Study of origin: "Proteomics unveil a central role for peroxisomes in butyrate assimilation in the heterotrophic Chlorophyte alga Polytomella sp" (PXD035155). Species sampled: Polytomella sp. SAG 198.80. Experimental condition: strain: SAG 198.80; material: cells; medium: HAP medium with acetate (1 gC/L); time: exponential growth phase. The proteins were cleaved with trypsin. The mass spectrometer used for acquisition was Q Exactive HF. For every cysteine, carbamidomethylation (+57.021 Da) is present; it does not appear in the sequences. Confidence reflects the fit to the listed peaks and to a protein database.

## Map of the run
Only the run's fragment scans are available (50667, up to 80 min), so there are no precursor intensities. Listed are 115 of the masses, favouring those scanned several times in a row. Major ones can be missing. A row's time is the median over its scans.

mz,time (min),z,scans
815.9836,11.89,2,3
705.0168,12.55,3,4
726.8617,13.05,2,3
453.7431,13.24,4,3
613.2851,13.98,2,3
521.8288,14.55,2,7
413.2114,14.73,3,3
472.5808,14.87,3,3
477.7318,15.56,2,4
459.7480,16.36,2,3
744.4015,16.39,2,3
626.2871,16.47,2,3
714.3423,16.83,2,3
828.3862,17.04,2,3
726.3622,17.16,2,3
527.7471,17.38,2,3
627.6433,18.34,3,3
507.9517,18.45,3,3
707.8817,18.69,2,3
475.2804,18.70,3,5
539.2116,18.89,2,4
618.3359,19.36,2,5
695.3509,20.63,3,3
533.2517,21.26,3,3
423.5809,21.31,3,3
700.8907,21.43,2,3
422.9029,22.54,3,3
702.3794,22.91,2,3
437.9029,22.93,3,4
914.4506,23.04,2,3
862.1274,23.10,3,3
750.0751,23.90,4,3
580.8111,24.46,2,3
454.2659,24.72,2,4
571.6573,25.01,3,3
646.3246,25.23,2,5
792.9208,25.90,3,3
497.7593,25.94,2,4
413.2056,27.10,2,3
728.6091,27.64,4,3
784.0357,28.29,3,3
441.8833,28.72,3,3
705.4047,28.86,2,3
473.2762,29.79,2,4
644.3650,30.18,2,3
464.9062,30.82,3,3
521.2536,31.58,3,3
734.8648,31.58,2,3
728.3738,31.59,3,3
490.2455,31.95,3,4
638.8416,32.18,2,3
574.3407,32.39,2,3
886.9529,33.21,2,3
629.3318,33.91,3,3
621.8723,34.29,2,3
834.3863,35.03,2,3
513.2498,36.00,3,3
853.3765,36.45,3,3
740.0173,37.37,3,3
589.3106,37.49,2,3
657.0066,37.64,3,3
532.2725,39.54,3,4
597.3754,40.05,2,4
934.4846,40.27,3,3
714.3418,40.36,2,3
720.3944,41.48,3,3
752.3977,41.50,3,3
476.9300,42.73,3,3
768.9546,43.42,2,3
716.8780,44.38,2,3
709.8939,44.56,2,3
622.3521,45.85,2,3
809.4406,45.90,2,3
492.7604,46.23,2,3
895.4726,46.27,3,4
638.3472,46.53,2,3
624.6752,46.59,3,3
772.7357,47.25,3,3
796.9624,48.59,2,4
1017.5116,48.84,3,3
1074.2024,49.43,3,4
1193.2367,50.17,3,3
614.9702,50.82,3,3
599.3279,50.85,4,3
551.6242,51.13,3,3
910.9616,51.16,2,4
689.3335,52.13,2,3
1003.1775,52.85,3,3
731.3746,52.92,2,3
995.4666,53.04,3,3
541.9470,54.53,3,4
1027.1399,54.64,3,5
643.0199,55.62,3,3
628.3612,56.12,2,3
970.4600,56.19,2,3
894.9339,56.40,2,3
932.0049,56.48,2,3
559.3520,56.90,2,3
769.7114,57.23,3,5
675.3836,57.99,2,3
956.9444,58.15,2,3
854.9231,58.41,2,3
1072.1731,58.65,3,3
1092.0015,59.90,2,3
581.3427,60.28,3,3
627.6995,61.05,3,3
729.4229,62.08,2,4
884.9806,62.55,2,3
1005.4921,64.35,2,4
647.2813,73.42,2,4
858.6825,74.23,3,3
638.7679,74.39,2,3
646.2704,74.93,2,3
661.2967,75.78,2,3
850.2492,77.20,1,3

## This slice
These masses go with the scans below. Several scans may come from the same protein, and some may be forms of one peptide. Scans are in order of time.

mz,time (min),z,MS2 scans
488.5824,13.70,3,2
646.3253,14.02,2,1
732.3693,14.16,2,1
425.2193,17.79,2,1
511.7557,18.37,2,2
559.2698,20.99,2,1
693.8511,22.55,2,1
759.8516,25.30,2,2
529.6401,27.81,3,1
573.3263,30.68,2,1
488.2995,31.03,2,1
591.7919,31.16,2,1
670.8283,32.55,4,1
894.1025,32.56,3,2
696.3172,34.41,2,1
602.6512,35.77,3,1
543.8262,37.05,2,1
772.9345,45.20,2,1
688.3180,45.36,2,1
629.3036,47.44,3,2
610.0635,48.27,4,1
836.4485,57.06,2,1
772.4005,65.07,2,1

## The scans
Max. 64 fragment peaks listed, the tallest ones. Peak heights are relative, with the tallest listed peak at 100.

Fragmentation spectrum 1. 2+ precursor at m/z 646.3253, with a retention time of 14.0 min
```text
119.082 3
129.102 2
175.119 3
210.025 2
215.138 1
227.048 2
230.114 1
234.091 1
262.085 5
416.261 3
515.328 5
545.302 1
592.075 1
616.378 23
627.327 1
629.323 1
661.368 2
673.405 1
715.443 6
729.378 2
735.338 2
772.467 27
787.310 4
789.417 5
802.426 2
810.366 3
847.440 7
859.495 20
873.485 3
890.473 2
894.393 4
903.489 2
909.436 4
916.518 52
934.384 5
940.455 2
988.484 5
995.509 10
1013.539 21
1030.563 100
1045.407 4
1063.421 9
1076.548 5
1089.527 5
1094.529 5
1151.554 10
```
Putative peptide: TCNGSGVTVQIR [99%]
Protein: Uncharacterized protein (PPAR00522_LOCUS21770, A0A7S0VLS2, Polytomella parva)
Peak labels: 175.119 [y1+], 234.091 [a2+], 262.085 [b2+], 416.261 [y3+], 515.328 [y4+], 616.378 [y5+], 715.443 [y6+], 772.467 [y7+], 859.495 [y8+], 916.518 [y9+], 1013.539 [y10-NH3+], 1030.563 [y10+]

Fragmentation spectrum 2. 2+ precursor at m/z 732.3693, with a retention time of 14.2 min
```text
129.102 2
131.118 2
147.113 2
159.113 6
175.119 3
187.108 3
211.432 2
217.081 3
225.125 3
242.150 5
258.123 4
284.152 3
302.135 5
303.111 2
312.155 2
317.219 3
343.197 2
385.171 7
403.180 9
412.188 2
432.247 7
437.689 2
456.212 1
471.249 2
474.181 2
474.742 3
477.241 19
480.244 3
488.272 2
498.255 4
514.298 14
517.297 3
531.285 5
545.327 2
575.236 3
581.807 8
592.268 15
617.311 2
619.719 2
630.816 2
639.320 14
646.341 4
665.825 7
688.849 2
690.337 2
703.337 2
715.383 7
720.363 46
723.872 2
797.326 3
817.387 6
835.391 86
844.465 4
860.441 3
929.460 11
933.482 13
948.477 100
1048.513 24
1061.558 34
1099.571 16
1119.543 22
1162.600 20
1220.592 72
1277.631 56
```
Putative peptide: SVDTLLDKDSNTR [99%]
Protein: Eukaryotic translation initiation factor 2 subunit beta (PPAR00522_LOCUS9872, A0A7S0V415, Polytomella parva)
Peak labels: 159.113 [a2+], 175.119 [y1+], 187.108 [b2+], 217.081 [internal DT], 302.135 [b3+], 385.171 [b4-H2O+], 403.180 [b4+], 474.742 [y8++], 477.241 [y4+], 498.255 [b5-H2O+], 531.285 [y9++], 575.236 [y5-NH3+], 581.807 [y10++], 592.268 [y5+], 639.320 [y11++], 688.849 [y12++], 703.337 [y6-NH3+], 720.363 [y6+], 817.387 [y7-H2O+], 835.391 [y7+], 948.477 [y8+], 1061.558 [y9+], 1162.600 [y10+], 1277.631 [y11+]

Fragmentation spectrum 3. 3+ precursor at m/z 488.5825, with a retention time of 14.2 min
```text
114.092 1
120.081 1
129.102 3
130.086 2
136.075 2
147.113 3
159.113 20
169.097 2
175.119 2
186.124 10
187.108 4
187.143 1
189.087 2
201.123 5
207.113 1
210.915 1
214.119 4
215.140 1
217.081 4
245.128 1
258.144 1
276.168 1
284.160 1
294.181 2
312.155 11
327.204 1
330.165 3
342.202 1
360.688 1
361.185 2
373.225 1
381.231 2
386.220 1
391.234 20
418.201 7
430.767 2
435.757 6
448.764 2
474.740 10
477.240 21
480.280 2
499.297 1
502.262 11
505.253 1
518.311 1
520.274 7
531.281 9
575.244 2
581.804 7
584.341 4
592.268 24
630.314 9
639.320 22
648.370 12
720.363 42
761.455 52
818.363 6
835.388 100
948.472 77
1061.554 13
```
The same neutral mass as scan 2, at another charge and at about the same time. Recurring here: that scan's y6+, y7+, y8+, y8++, y9+, y9++, y10++ and y11++.
Putative peptide: SVDTLLDKDSNTR [99%]
Protein: Eukaryotic translation initiation factor 2 subunit beta (PPAR00522_LOCUS9872, A0A7S0V415, Polytomella parva)
Peak labels: 159.113 [a2+], 169.097 [b2-H2O+], 175.119 [y1+], 187.108 [b2+], 187.143 [internal TL-CO], 189.087 [internal DT-CO], 215.140 [internal TL], 217.081 [internal DT], 276.168 [y2+], 312.155 [internal DTL-H2O], 330.165 [internal DTL], 342.202 [internal LLD], 360.688 [y6++], 418.201 [y7++], 474.740 [y8++], 477.240 [y4+], 531.281 [y9++], 575.244 [y5-NH3+], 581.804 [y10++], 592.268 [y5+], 630.314 [y11-H2O++], 639.320 [y11++], 720.363 [y6+], 818.363 [y7-NH3+], 835.388 [y7+], 948.472 [y8+], 1061.554 [y9+]

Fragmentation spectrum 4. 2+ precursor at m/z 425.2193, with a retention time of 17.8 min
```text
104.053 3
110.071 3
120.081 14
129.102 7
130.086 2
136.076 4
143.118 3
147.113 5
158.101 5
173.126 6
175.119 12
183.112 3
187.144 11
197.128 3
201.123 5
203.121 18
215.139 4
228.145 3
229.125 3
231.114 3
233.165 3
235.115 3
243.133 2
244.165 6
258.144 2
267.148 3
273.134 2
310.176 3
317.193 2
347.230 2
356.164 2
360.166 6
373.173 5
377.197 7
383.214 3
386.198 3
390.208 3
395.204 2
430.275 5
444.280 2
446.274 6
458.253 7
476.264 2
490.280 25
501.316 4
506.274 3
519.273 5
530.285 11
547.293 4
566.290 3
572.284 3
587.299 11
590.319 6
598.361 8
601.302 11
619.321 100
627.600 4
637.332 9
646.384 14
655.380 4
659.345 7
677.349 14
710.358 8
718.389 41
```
Putative peptide: none found

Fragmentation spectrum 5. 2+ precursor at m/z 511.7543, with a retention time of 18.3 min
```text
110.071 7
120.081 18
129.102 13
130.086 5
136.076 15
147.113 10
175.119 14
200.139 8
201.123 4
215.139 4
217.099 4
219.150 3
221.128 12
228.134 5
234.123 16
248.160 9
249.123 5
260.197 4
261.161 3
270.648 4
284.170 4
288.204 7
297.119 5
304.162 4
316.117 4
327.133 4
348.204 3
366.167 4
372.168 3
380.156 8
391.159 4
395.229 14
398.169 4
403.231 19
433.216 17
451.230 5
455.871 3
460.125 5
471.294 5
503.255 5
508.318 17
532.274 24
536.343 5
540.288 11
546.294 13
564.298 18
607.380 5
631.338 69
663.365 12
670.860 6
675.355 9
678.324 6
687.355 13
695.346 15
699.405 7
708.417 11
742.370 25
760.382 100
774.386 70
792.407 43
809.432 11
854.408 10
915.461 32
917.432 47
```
Putative peptide: TFSFHVER [99%]
Protein: Uncharacterized protein (PPAR00522_LOCUS21770, A0A7S0VLS2, Polytomella parva)
Peak labels: 110.071 [imm H], 120.081 [imm F], 175.119 [y1+], 221.128 [a2+], 249.123 [b2+], 270.648 [y4++], 304.162 [y2+], 372.168 [internal SFH], 403.231 [y3+], 540.288 [y4+], 687.355 [y5+], 774.386 [y6+]

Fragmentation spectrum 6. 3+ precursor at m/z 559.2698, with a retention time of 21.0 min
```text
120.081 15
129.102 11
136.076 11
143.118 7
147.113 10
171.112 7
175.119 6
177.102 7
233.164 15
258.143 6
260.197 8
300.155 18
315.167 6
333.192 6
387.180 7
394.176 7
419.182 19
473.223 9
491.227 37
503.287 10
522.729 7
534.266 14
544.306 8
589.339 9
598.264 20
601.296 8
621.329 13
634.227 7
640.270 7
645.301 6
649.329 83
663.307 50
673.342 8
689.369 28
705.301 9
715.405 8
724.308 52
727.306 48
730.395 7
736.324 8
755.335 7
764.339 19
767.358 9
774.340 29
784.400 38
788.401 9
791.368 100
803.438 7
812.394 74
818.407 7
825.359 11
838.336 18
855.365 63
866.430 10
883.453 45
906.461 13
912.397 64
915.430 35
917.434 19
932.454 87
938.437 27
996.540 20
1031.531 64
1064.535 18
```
Putative peptide: RYVTEYVLCPSCK at M+1 [99%]
Protein: Eukaryotic translation initiation factor 2 subunit beta (PPAR00522_LOCUS9872, A0A7S0V415, Polytomella parva)
Peak labels: 129.102 [y1-H2O+], 136.076 [imm Y], 147.113 [y1+], 394.176 [y3+], 491.227 [y4+], 634.227 [y5-NH3+], 649.329 [b5+], 764.339 [y6+], 784.400 [a6+], 812.394 [b6+]

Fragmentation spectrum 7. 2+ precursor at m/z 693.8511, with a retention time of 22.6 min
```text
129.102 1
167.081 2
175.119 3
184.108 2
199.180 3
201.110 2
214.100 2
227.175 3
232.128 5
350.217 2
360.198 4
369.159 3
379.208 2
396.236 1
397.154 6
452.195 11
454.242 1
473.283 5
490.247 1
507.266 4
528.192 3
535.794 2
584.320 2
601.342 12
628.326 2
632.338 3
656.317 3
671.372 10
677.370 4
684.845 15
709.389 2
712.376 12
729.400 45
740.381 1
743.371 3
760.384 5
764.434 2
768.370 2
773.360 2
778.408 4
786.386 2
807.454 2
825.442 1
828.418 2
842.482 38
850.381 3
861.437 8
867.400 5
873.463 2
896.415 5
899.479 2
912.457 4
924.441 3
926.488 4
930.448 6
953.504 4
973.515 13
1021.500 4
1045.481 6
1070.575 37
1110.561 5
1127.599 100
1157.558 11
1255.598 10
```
Putative peptide: QMGPMIQQIQGR [99%]
Protein: Uncharacterized protein (PPAR00522_LOCUS21770, A0A7S0VLS2, Polytomella parva)
Peak labels: 175.119 [y1+], 360.198 [y3+], 397.154 [b4-NH3+], 473.283 [y4+], 528.192 [b5-NH3+], 535.794 [y9++], 584.320 [y5-NH3+], 601.342 [y5+], 684.845 [precursor-H2O++], 712.376 [y6-NH3+], 729.400 [y6+], 842.482 [y7+], 896.415 [b8-H2O+], 1070.575 [y9+], 1127.599 [y10+]

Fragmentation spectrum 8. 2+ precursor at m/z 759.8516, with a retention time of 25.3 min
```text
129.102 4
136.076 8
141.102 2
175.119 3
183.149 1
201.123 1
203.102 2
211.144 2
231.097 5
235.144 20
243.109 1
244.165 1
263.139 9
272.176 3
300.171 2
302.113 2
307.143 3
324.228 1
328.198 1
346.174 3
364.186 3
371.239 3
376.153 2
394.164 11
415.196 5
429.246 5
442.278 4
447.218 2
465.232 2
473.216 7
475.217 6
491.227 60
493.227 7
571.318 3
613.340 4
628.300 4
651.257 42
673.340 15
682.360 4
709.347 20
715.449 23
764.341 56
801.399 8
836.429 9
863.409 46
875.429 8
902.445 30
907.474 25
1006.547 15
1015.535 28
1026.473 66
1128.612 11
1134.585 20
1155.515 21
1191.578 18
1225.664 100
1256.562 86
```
Putative peptide: YVTEYVLCPSCK [99%]
Protein: Eukaryotic translation initiation factor 2 subunit beta (PPAR00522_LOCUS9872, A0A7S0V415, Polytomella parva)
Peak labels: 129.102 [y1-H2O+], 136.076 [imm Y], 201.123 [internal VT], 203.102 [internal TE-CO], 231.097 [internal TE], 235.144 [a2+], 263.139 [b2+], 307.143 [y2+], 346.174 [b3-H2O+], 364.186 [b3+], 465.232 [a4+], 473.216 [y4-H2O+], 475.217 [b4-H2O+], 491.227 [y4+], 493.227 [b4+], 651.257 [y5+], 764.341 [y6+], 863.409 [y7+], 1026.473 [y8+], 1155.515 [y9+], 1256.562 [y10+]

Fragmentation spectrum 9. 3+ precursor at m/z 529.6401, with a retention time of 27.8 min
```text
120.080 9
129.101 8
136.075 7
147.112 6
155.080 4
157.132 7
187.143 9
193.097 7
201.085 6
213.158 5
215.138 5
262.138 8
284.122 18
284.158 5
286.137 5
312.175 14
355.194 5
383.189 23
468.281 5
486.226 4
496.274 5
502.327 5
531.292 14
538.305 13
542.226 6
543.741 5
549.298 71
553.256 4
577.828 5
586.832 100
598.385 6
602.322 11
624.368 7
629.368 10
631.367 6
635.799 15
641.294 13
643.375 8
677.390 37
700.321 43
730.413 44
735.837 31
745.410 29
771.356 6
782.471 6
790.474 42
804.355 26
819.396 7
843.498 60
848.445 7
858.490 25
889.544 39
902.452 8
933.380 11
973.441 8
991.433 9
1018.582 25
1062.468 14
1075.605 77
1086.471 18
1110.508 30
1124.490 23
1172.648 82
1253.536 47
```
Putative peptide: ITSLPGEVIKPGTFK [99%]
Protein: Uncharacterized protein (PPAR00522_LOCUS21770, A0A7S0VLS2, Polytomella parva)
Peak labels: 120.080 [imm F], 129.101 [y1-H2O+], 147.112 [y1+], 155.080 [internal PG], 187.143 [a2+], 213.158 [internal VI], 215.138 [b2+], 284.122 [internal PGE], 284.158 [b3-H2O+], 286.137 [internal GEV], 355.194 [internal SLPG], 383.189 [internal PGEV], 496.274 [internal PGEVI], 531.292 [y5-H2O+], 538.305 [y10++], 549.298 [y5+], 577.828 [y11-H2O++], 586.832 [y11++], 624.368 [internal PGEVIK], 643.375 [y12++], 677.390 [y6+], 790.474 [y7+], 889.544 [y8+], 1018.582 [y9+], 1075.605 [y10+], 1172.648 [y11+]

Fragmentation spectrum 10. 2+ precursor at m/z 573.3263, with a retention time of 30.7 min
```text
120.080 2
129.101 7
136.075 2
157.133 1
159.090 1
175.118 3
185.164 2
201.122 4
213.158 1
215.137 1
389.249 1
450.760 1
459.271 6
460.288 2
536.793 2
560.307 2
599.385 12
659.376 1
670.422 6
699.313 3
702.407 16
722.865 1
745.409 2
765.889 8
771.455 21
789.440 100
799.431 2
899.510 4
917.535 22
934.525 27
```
Putative peptide: DLKSELATLR [99%]
Protein: 60S ribosomal protein L35 (PPAR00522_LOCUS30, A0A7S0ULP4, Polytomella parva)
Peak labels: 175.118 [y1+], 201.122 [a2+], 215.137 [internal TL], 389.249 [y3+], 450.760 [y8-NH3++], 459.271 [y8++], 460.288 [y4+], 702.407 [y6+], 789.440 [y7+], 917.535 [y8+]

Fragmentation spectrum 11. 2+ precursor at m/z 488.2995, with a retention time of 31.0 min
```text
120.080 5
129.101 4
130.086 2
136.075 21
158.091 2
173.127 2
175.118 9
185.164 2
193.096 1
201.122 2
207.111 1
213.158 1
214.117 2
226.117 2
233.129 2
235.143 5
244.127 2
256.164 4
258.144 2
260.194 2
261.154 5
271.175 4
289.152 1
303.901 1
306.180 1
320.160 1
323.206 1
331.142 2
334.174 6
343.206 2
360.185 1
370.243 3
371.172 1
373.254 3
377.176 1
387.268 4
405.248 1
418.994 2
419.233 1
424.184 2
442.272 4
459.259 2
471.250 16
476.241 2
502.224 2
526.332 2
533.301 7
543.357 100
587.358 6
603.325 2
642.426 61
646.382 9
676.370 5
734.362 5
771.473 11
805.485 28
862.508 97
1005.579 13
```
Putative peptide: LGYVGVVLR [99%]
Protein: Dynamin-type G domain-containing protein (PPAR00522_LOCUS8377, A0A7S0UXT3, Polytomella parva)
Peak labels: 136.075 [imm Y], 158.091 [y1-NH3+], 175.118 [y1+], 185.164 [internal VL-CO], 213.158 [internal VL], 256.164 [internal VGV], 271.175 [y2-NH3+], 306.180 [a3+], 320.160 [internal GYV], 334.174 [b3+], 370.243 [y3-NH3+], 377.176 [internal GYVG], 387.268 [y3+], 526.332 [y5-NH3+], 543.357 [y5+], 642.426 [y6+], 805.485 [y7+], 862.508 [y8+]

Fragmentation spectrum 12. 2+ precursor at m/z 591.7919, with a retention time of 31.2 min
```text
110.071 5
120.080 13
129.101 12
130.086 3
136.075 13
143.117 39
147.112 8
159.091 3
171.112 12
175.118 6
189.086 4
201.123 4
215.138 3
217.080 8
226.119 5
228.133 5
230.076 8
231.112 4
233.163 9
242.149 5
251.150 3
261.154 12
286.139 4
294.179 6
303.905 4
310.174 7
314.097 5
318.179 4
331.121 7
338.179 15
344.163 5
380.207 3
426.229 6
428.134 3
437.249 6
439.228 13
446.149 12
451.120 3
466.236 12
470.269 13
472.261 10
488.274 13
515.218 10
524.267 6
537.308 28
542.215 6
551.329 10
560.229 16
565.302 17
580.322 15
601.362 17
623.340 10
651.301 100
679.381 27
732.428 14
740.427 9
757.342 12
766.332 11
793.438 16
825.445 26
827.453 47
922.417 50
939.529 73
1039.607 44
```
Putative peptide: LFGVDPDTYR [95%]
Protein: Myosin motor domain-containing protein (PPAR00522_LOCUS13702, A0A7S0V6L8, Polytomella parva)
Peak labels: 120.080 [imm F], 136.075 [imm Y], 175.118 [y1+], 233.163 [a2+], 261.154 [b2+], 318.179 [b3+], 338.179 [y2+], 439.228 [y3+], 651.301 [y5+], 766.332 [y6+], 922.417 [y8+]

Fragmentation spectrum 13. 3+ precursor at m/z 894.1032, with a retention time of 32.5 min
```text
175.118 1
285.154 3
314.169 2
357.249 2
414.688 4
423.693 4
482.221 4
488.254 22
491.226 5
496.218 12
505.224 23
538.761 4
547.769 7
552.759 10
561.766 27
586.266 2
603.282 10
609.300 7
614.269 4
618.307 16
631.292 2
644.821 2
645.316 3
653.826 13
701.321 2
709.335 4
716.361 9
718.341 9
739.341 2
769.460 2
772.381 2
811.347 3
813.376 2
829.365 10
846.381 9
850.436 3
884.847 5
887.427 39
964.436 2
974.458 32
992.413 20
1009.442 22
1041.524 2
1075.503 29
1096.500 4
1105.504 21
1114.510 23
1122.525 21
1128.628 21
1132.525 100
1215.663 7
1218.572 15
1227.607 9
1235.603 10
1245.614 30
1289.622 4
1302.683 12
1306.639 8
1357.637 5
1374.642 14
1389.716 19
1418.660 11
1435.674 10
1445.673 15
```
Putative peptide: QHEHVSQYLLAELGTSGNLDGQQR [99%]
Protein: Eukaryotic translation initiation factor 2 subunit beta (PPAR00522_LOCUS9872, A0A7S0V415, Polytomella parva)
Peak labels: 175.118 [y1+], 285.154 [internal GNL], 314.169 [internal LAE], 414.688 [b7-H2O++], 423.693 [b7++], 488.254 [y4+], 496.218 [b8-H2O++], 505.224 [b8++], 552.759 [b9-H2O++], 561.766 [b9++], 603.282 [y5+], 609.300 [b10-H2O++], 614.269 [b5-NH3+], 618.307 [b10++], 631.292 [b5+], 644.821 [b11-H2O++], 645.316 [b11-NH3++], 653.826 [b11++], 709.335 [b12-H2O++], 716.361 [y6+], 718.341 [b12++], 813.376 [y7-NH3+], 846.381 [b7+], 887.427 [y8+], 974.458 [y9+], 992.413 [b8-NH3+], 1009.442 [b8+], 1075.503 [y10+], 1105.504 [b9-NH3+], 1114.510 [y11-H2O+], 1122.525 [b9+], 1132.525 [y11+], 1218.572 [b10-NH3+], 1227.607 [y12-H2O+], 1235.603 [b10+], 1245.614 [y12+], 1289.622 [b11-NH3+], 1306.639 [b11+], 1357.637 [y13-NH3+], 1374.642 [y13+], 1418.660 [b12-NH3+], 1435.674 [b12+], 1445.673 [y14+]

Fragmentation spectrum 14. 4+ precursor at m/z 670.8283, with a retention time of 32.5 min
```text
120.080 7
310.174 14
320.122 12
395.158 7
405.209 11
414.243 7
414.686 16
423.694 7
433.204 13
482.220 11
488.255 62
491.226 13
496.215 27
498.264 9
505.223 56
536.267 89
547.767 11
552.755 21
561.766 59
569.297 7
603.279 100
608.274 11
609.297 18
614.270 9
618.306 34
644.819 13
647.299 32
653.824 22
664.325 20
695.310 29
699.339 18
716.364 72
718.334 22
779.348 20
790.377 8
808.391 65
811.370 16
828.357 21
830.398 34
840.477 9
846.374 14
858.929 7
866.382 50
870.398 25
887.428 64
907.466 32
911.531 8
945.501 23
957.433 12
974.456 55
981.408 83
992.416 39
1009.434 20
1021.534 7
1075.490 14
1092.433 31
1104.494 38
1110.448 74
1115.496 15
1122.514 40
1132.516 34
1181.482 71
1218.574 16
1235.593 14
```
Same neutral mass as scan 13, at another charge and at about the same time. Shared peaks include scan 13's b11++, y4+, y5+, y6+, y8+, y9+, y10+ and y11+.
Putative peptide: QHEHVSQYLLAELGTSGNLDGQQR [99%]
Protein: Eukaryotic translation initiation factor 2 subunit beta (PPAR00522_LOCUS9872, A0A7S0V415, Polytomella parva)
Peak labels: 395.158 [b3+], 405.209 [internal QYL], 414.686 [b7-H2O++], 423.694 [b7++], 488.255 [y4+], 496.215 [b8-H2O++], 505.223 [b8++], 552.755 [b9-H2O++], 561.766 [b9++], 603.279 [y5+], 609.297 [b10-H2O++], 614.270 [b5-NH3+], 618.306 [b10++], 644.819 [b11-H2O++], 653.824 [b11++], 699.339 [y6-NH3+], 716.364 [y6+], 718.334 [b6+], 828.357 [b7-H2O+], 830.398 [y7+], 846.374 [b7+], 870.398 [y8-NH3+], 887.428 [y8+], 957.433 [y9-NH3+], 974.456 [y9+], 992.416 [b8-NH3+], 1009.434 [b8+], 1075.490 [y10+], 1104.494 [b9-H2O+], 1115.496 [y11-NH3+], 1122.514 [b9+], 1132.516 [y11+], 1218.574 [b10-NH3+], 1235.593 [b10+]

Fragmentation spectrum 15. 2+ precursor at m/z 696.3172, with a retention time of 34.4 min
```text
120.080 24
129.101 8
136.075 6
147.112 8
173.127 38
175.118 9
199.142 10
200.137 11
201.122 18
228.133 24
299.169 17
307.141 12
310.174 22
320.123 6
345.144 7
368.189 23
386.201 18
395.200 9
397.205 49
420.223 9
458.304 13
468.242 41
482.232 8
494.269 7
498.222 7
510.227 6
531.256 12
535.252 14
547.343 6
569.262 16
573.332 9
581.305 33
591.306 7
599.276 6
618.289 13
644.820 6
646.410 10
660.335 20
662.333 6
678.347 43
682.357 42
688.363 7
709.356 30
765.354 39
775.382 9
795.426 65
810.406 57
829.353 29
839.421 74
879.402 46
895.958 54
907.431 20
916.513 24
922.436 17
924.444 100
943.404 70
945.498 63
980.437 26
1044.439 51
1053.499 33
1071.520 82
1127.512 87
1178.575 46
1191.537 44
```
Putative peptide: TVFTNFM[Oxidation]DLCK [99%]
Protein: Eukaryotic translation initiation factor 2 subunit beta (PPAR00522_LOCUS9872, A0A7S0V415, Polytomella parva)
Peak labels: 120.080 [imm F], 129.101 [y1-H2O+], 147.112 [y1+], 173.127 [a2+], 201.122 [b2+], 307.141 [y2+], 420.223 [y3+], 535.252 [y4+], 618.289 [y5-CH4SO+], 765.354 [y6-CH4SO+], 829.353 [y6+], 879.402 [y7-CH4SO+], 943.404 [y7+], 1044.439 [y8+], 1127.512 [y9-CH4SO+]

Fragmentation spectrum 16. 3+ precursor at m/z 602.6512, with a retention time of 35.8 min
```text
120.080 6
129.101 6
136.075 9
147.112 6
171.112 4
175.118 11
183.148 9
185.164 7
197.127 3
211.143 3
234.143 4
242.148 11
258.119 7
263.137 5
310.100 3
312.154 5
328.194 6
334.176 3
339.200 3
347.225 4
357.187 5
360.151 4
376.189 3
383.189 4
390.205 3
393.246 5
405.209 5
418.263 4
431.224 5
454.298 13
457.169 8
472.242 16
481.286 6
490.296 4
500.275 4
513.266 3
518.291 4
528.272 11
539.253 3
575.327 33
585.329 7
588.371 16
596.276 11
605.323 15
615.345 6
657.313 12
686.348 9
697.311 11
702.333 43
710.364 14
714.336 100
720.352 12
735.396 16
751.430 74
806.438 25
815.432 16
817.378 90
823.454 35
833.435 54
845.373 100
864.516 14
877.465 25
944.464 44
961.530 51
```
Putative peptide: RIEEEGMPIYGLALSK [99%]
Protein: Uncharacterized protein (PPAR00522_LOCUS21770, A0A7S0VLS2, Polytomella parva)
Peak labels: 129.101 [y1-H2O+], 136.075 [imm Y], 147.112 [y1+], 234.143 [y2+], 242.148 [internal GLA], 334.176 [internal IYG], 347.225 [y3+], 405.209 [internal YGLA], 418.263 [y4+], 431.224 [internal PIYG], 481.286 [y9++], 528.272 [b4+], 575.327 [y11++], 588.371 [y6+], 615.345 [internal PIYGLA], 657.313 [b5+], 697.311 [b6-NH3+], 714.336 [b6+], 751.430 [y7+], 817.378 [a7+], 845.373 [b7+], 864.516 [y8+]

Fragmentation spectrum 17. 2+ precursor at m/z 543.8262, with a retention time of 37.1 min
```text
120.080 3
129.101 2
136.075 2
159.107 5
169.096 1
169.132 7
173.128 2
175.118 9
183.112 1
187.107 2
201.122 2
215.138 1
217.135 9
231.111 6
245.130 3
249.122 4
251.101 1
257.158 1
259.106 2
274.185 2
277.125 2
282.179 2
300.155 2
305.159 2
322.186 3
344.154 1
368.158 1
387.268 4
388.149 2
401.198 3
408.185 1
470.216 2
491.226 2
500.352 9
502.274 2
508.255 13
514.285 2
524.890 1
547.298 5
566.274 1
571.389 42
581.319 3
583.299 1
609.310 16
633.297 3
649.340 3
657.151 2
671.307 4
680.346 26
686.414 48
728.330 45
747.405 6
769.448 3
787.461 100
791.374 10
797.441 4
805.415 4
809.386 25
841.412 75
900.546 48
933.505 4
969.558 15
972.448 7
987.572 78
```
Putative peptide: none found

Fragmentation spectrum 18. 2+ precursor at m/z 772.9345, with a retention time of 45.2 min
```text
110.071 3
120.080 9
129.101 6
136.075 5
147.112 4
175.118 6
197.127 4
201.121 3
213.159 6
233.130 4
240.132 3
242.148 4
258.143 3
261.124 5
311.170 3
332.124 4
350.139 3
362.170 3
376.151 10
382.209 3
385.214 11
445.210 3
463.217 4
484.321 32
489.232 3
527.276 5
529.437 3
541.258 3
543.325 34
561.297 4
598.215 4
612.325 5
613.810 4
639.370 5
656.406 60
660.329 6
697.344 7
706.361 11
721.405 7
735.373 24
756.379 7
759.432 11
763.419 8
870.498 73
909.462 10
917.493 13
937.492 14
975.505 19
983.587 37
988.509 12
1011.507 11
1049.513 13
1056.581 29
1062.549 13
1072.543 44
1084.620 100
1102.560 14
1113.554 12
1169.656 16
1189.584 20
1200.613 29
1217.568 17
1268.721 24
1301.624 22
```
Putative peptide: VLTM[Oxidation]TLVDLPGLTR [98%]
Protein: Dynamin-type G domain-containing protein (PPAR00522_LOCUS8377, A0A7S0UXT3, Polytomella parva)
Peak labels: 175.118 [y1+], 213.159 [b2+], 332.124 [internal TM[Oxidation]T-H2O], 350.139 [internal TM[Oxidation]T], 463.217 [internal LTM[Oxidation]T], 543.325 [y5+], 639.370 [y6-NH3+], 656.406 [y6+], 870.498 [y8+], 983.587 [y9+], 1084.620 [y10+], 1268.721 [y12-CH4SO+]

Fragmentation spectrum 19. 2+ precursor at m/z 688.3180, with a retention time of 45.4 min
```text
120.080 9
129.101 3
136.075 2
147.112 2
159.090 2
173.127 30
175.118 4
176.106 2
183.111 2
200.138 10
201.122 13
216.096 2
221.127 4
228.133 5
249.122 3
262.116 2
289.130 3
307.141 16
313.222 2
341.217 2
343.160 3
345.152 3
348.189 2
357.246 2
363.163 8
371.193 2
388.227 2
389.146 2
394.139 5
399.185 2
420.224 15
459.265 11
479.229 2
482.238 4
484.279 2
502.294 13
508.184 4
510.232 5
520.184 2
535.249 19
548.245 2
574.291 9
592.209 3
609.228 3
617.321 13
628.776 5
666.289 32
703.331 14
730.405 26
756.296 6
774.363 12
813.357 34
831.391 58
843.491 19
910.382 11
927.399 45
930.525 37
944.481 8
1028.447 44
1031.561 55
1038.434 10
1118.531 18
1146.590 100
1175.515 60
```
Compared with scan 15, the neutral mass is about 16.00 Da lighter. Shared peaks include that scan's b2+, y1+, y2+, y3+ and y4+. Moved by the same mass: that scan's y6+ to 813.357, y7+ to 927.399, y8+ to 1028.447.
Putative peptide: TVFTNFMDLCK [99%]
Protein: Eukaryotic translation initiation factor 2 subunit beta (PPAR00522_LOCUS9872, A0A7S0V415, Polytomella parva)
Peak labels: 120.080 [imm F], 129.101 [y1-H2O+], 147.112 [y1+], 173.127 [a2+], 183.111 [b2-H2O+], 201.122 [b2+], 289.130 [y2-H2O+], 307.141 [y2+], 345.152 [internal FTN-H2O], 348.189 [b3+], 363.163 [internal FTN], 389.146 [internal DLC], 394.139 [internal FMD], 420.224 [y3+], 508.184 [internal NFMD], 510.232 [internal FTNF], 520.184 [internal MDLC], 535.249 [y4+], 666.289 [y5+], 813.357 [y6+], 927.399 [y7+], 1028.447 [y8+], 1175.515 [y9+]

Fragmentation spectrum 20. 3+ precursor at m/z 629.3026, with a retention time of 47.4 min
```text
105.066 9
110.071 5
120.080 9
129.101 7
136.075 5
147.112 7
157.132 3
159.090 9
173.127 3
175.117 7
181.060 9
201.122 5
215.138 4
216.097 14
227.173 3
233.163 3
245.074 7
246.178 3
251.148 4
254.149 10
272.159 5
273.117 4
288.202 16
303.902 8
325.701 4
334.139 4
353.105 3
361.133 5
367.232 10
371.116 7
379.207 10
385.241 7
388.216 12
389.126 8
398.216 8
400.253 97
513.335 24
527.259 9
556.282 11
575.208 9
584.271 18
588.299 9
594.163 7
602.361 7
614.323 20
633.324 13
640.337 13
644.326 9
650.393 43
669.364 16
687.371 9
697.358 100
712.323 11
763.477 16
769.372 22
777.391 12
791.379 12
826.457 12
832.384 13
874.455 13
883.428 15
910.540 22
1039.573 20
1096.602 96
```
Putative peptide: SQGSDEWGEFLHLPGVK [99%]
Protein: Dynamin-type G domain-containing protein (PPAR00522_LOCUS8377, A0A7S0UXT3, Polytomella parva)
Peak labels: 110.071 [imm H], 120.080 [imm F], 129.101 [y1-H2O+], 147.112 [y1+], 159.090 [imm W], 216.097 [b2+], 245.074 [internal DE], 246.178 [y2+], 251.148 [internal LH], 254.149 [internal PGV], 273.117 [b3+], 325.701 [y6++], 334.139 [internal GEF], 367.232 [internal LPGV], 389.126 [internal GSDE], 398.216 [internal FLH], 400.253 [y4+], 513.335 [y5+], 527.259 [internal EFLH], 633.324 [y11-NH3++], 650.393 [y6+], 697.358 [y12-H2O++], 763.477 [y7+], 910.540 [y8+], 1039.573 [y9+], 1096.602 [y10+]

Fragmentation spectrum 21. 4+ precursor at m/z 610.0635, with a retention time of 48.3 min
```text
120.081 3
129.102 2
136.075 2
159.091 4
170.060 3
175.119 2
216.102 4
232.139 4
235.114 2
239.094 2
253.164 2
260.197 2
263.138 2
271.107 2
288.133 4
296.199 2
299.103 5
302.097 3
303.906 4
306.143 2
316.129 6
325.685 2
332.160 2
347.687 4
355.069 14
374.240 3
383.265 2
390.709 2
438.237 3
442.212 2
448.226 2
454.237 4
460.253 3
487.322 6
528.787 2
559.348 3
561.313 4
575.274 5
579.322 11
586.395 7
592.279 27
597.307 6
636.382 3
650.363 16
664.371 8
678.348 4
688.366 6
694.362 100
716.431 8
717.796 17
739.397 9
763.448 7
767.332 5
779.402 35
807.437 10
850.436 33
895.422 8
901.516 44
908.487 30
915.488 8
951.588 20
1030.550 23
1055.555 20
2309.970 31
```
Putative peptide: HNLTLAEALCGTTFTIPHLDGR [99%]
Protein: Uncharacterized protein (PPAR00522_LOCUS21770, A0A7S0VLS2, Polytomella parva)
Peak labels: 120.081 [imm F], 175.119 [y1+], 232.139 [y2+], 325.685 [b6++], 347.687 [y6++], 448.226 [b4-H2O+], 460.253 [y4+], 561.313 [b5-H2O+], 579.322 [b5+], 597.307 [y5+], 650.363 [b6+], 694.362 [y6+], 779.402 [b7+], 807.437 [y7+], 850.436 [b8+], 908.487 [y8+], 1055.555 [y9+]

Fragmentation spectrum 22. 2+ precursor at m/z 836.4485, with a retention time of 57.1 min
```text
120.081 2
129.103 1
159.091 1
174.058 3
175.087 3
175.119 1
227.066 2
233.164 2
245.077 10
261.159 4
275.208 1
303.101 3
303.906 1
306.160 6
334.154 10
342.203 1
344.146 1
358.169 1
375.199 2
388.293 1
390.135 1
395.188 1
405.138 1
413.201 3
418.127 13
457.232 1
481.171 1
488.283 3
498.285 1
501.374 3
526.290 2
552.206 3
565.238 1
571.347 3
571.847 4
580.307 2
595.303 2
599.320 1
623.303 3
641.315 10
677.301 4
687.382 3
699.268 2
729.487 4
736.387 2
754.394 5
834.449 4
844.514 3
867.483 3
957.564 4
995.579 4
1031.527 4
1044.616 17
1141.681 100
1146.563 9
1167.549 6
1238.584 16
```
Putative peptide: [Acetyl]-MEDLPSLDLDLLKK [99%]
Protein: Eukaryotic translation initiation factor 2 subunit beta (PPAR00522_LOCUS9872, A0A7S0V415, Polytomella parva)
Peak labels: 129.103 [y1-H2O+], 174.058 [b1+], 227.066 [internal ED-H2O], 245.077 [internal ED], 275.208 [y2+], 303.101 [b2+], 342.203 [internal LDL], 344.146 [internal DLD], 388.293 [y3+], 390.135 [a3+], 413.201 [internal DLPS], 418.127 [b3+], 457.232 [internal LDLD], 501.374 [y4+], 526.290 [internal PSLDL], 571.347 [y10++], 571.847 [y10++ 13C], 641.315 [internal PSLDLD], 729.487 [y6+], 754.394 [b13-H2O++], 844.514 [y7+], 1141.681 [y10+]

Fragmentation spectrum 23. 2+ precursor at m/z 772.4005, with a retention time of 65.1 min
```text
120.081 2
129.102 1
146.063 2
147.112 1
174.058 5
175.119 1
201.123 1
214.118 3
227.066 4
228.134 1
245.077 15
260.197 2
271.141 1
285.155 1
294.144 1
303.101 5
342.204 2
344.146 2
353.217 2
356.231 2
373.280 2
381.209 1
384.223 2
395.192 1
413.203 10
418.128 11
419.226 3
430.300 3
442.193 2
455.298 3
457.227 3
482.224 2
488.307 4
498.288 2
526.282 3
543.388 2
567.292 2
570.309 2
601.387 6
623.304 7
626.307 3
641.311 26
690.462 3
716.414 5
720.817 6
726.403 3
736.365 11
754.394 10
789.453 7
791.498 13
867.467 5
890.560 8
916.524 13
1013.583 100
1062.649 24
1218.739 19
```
Against scan 22, this peptide measures about 128.10 Da lighter. Recurring here: that scan's b1+, b2+ and b3+. Moved by the same mass: scan 22's y2+ to 147.112 (y1+ here), y3+ to 260.197 (y2+ here), y4+ to 373.280 (y3+ here), y6+ to 601.387 (y5+ here), y7+ to 716.414 (y6+ here).
Putative peptide: [Acetyl]-MEDLPSLDLDLLK [99%]
Protein: Eukaryotic translation initiation factor 2 subunit beta (PPAR00522_LOCUS9872, A0A7S0V415, Polytomella parva)
Peak labels: 129.102 [y1-H2O+], 146.063 [a1+], 147.112 [y1+], 174.058 [b1+], 201.123 [internal SL], 227.066 [internal ED-H2O], 245.077 [internal ED], 260.197 [y2+], 303.101 [b2+], 342.204 [internal LDL], 344.146 [internal DLD], 373.280 [y3+], 413.203 [internal DLPS], 418.128 [b3+], 457.227 [internal LDLD], 488.307 [y4+], 498.288 [y9-H2O++], 526.282 [internal PSLDL], 601.387 [y5+], 641.311 [internal PSLDLD], 716.414 [y6+], 916.524 [y8+], 1013.583 [y9+]
Probably co-isolated: GGVLGVTAVTFLGLLK, 2+, precursor 772.97. Ions: 214.118 [b3+], 384.223 [b5+], 430.300 [y4+], 543.388 [y5+], 791.498 [y7+], 1062.649 [y10+], 1218.739 [y12+]

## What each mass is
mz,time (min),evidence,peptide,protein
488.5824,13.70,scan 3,SVDTLLDKDSNTR,Eukaryotic translation initiation factor 2 subunit beta (A0A7S0V415)
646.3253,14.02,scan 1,TCNGSGVTVQIR,Uncharacterized protein (A0A7S0VLS2)
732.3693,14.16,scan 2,SVDTLLDKDSNTR,Eukaryotic translation initiation factor 2 subunit beta (A0A7S0V415)
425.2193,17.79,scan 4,unassigned,-
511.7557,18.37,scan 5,TFSFHVER,Uncharacterized protein (A0A7S0VLS2)
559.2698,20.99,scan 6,RYVTEYVLCPSCK at M+1,Eukaryotic translation initiation factor 2 subunit beta (A0A7S0V415)
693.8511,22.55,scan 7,QMGPMIQQIQGR,Uncharacterized protein (A0A7S0VLS2)
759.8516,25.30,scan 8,YVTEYVLCPSCK,Eukaryotic translation initiation factor 2 subunit beta (A0A7S0V415)
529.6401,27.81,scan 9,ITSLPGEVIKPGTFK,Uncharacterized protein (A0A7S0VLS2)
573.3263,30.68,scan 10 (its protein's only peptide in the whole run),DLKSELATLR,60S ribosomal protein L35 (A0A7S0ULP4) (rests on one peptide)
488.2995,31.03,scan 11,LGYVGVVLR,Dynamin-type G domain-containing protein (A0A7S0UXT3)
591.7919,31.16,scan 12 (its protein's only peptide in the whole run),LFGVDPDTYR,Myosin motor domain-containing protein (A0A7S0V6L8) (rests on one peptide)
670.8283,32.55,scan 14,QHEHVSQYLLAELGTSGNLDGQQR,Eukaryotic translation initiation factor 2 subunit beta (A0A7S0V415)
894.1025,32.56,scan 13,QHEHVSQYLLAELGTSGNLDGQQR,Eukaryotic translation initiation factor 2 subunit beta (A0A7S0V415)
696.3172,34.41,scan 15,TVFTNFM[Oxidation]DLCK,Eukaryotic translation initiation factor 2 subunit beta (A0A7S0V415)
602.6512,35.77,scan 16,RIEEEGMPIYGLALSK,Uncharacterized protein (A0A7S0VLS2)
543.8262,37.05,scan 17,unassigned,-
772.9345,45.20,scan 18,VLTM[Oxidation]TLVDLPGLTR,Dynamin-type G domain-containing protein (A0A7S0UXT3)
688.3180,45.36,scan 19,TVFTNFMDLCK,Eukaryotic translation initiation factor 2 subunit beta (A0A7S0V415)
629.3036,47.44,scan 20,SQGSDEWGEFLHLPGVK,Dynamin-type G domain-containing protein (A0A7S0UXT3)
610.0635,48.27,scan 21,HNLTLAEALCGTTFTIPHLDGR,Uncharacterized protein (A0A7S0VLS2)
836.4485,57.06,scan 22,[Acetyl]-MEDLPSLDLDLLKK,Eukaryotic translation initiation factor 2 subunit beta (A0A7S0V415)
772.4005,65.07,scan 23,[Acetyl]-MEDLPSLDLDLLK,Eukaryotic translation initiation factor 2 subunit beta (A0A7S0V415)

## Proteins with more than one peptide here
- Scans 1, 5, 7, 9, 16 and 21: 6 peptides of Uncharacterized protein (PPAR00522_LOCUS21770, A0A7S0VLS2, Polytomella parva). These scans cover residues 184-207, 238-245, 294-315 and 319-349 of its 447 residues.
- Scans 2, 3, 6, 8, 13, 14, 15, 19, 22 and 23: 7 peptides of Eukaryotic translation initiation factor 2 subunit beta (PPAR00522_LOCUS9872, A0A7S0V415, Polytomella parva). These scans cover residues 1-14, 102-112, 117-140 and 158-183 of its 217 residues.
- Scans 11, 18 and 20: 3 peptides of Dynamin-type G domain-containing protein (PPAR00522_LOCUS8377, A0A7S0UXT3, Polytomella parva). These scans cover residues 89-105, 144-157 and 244-252 of its 341 residues.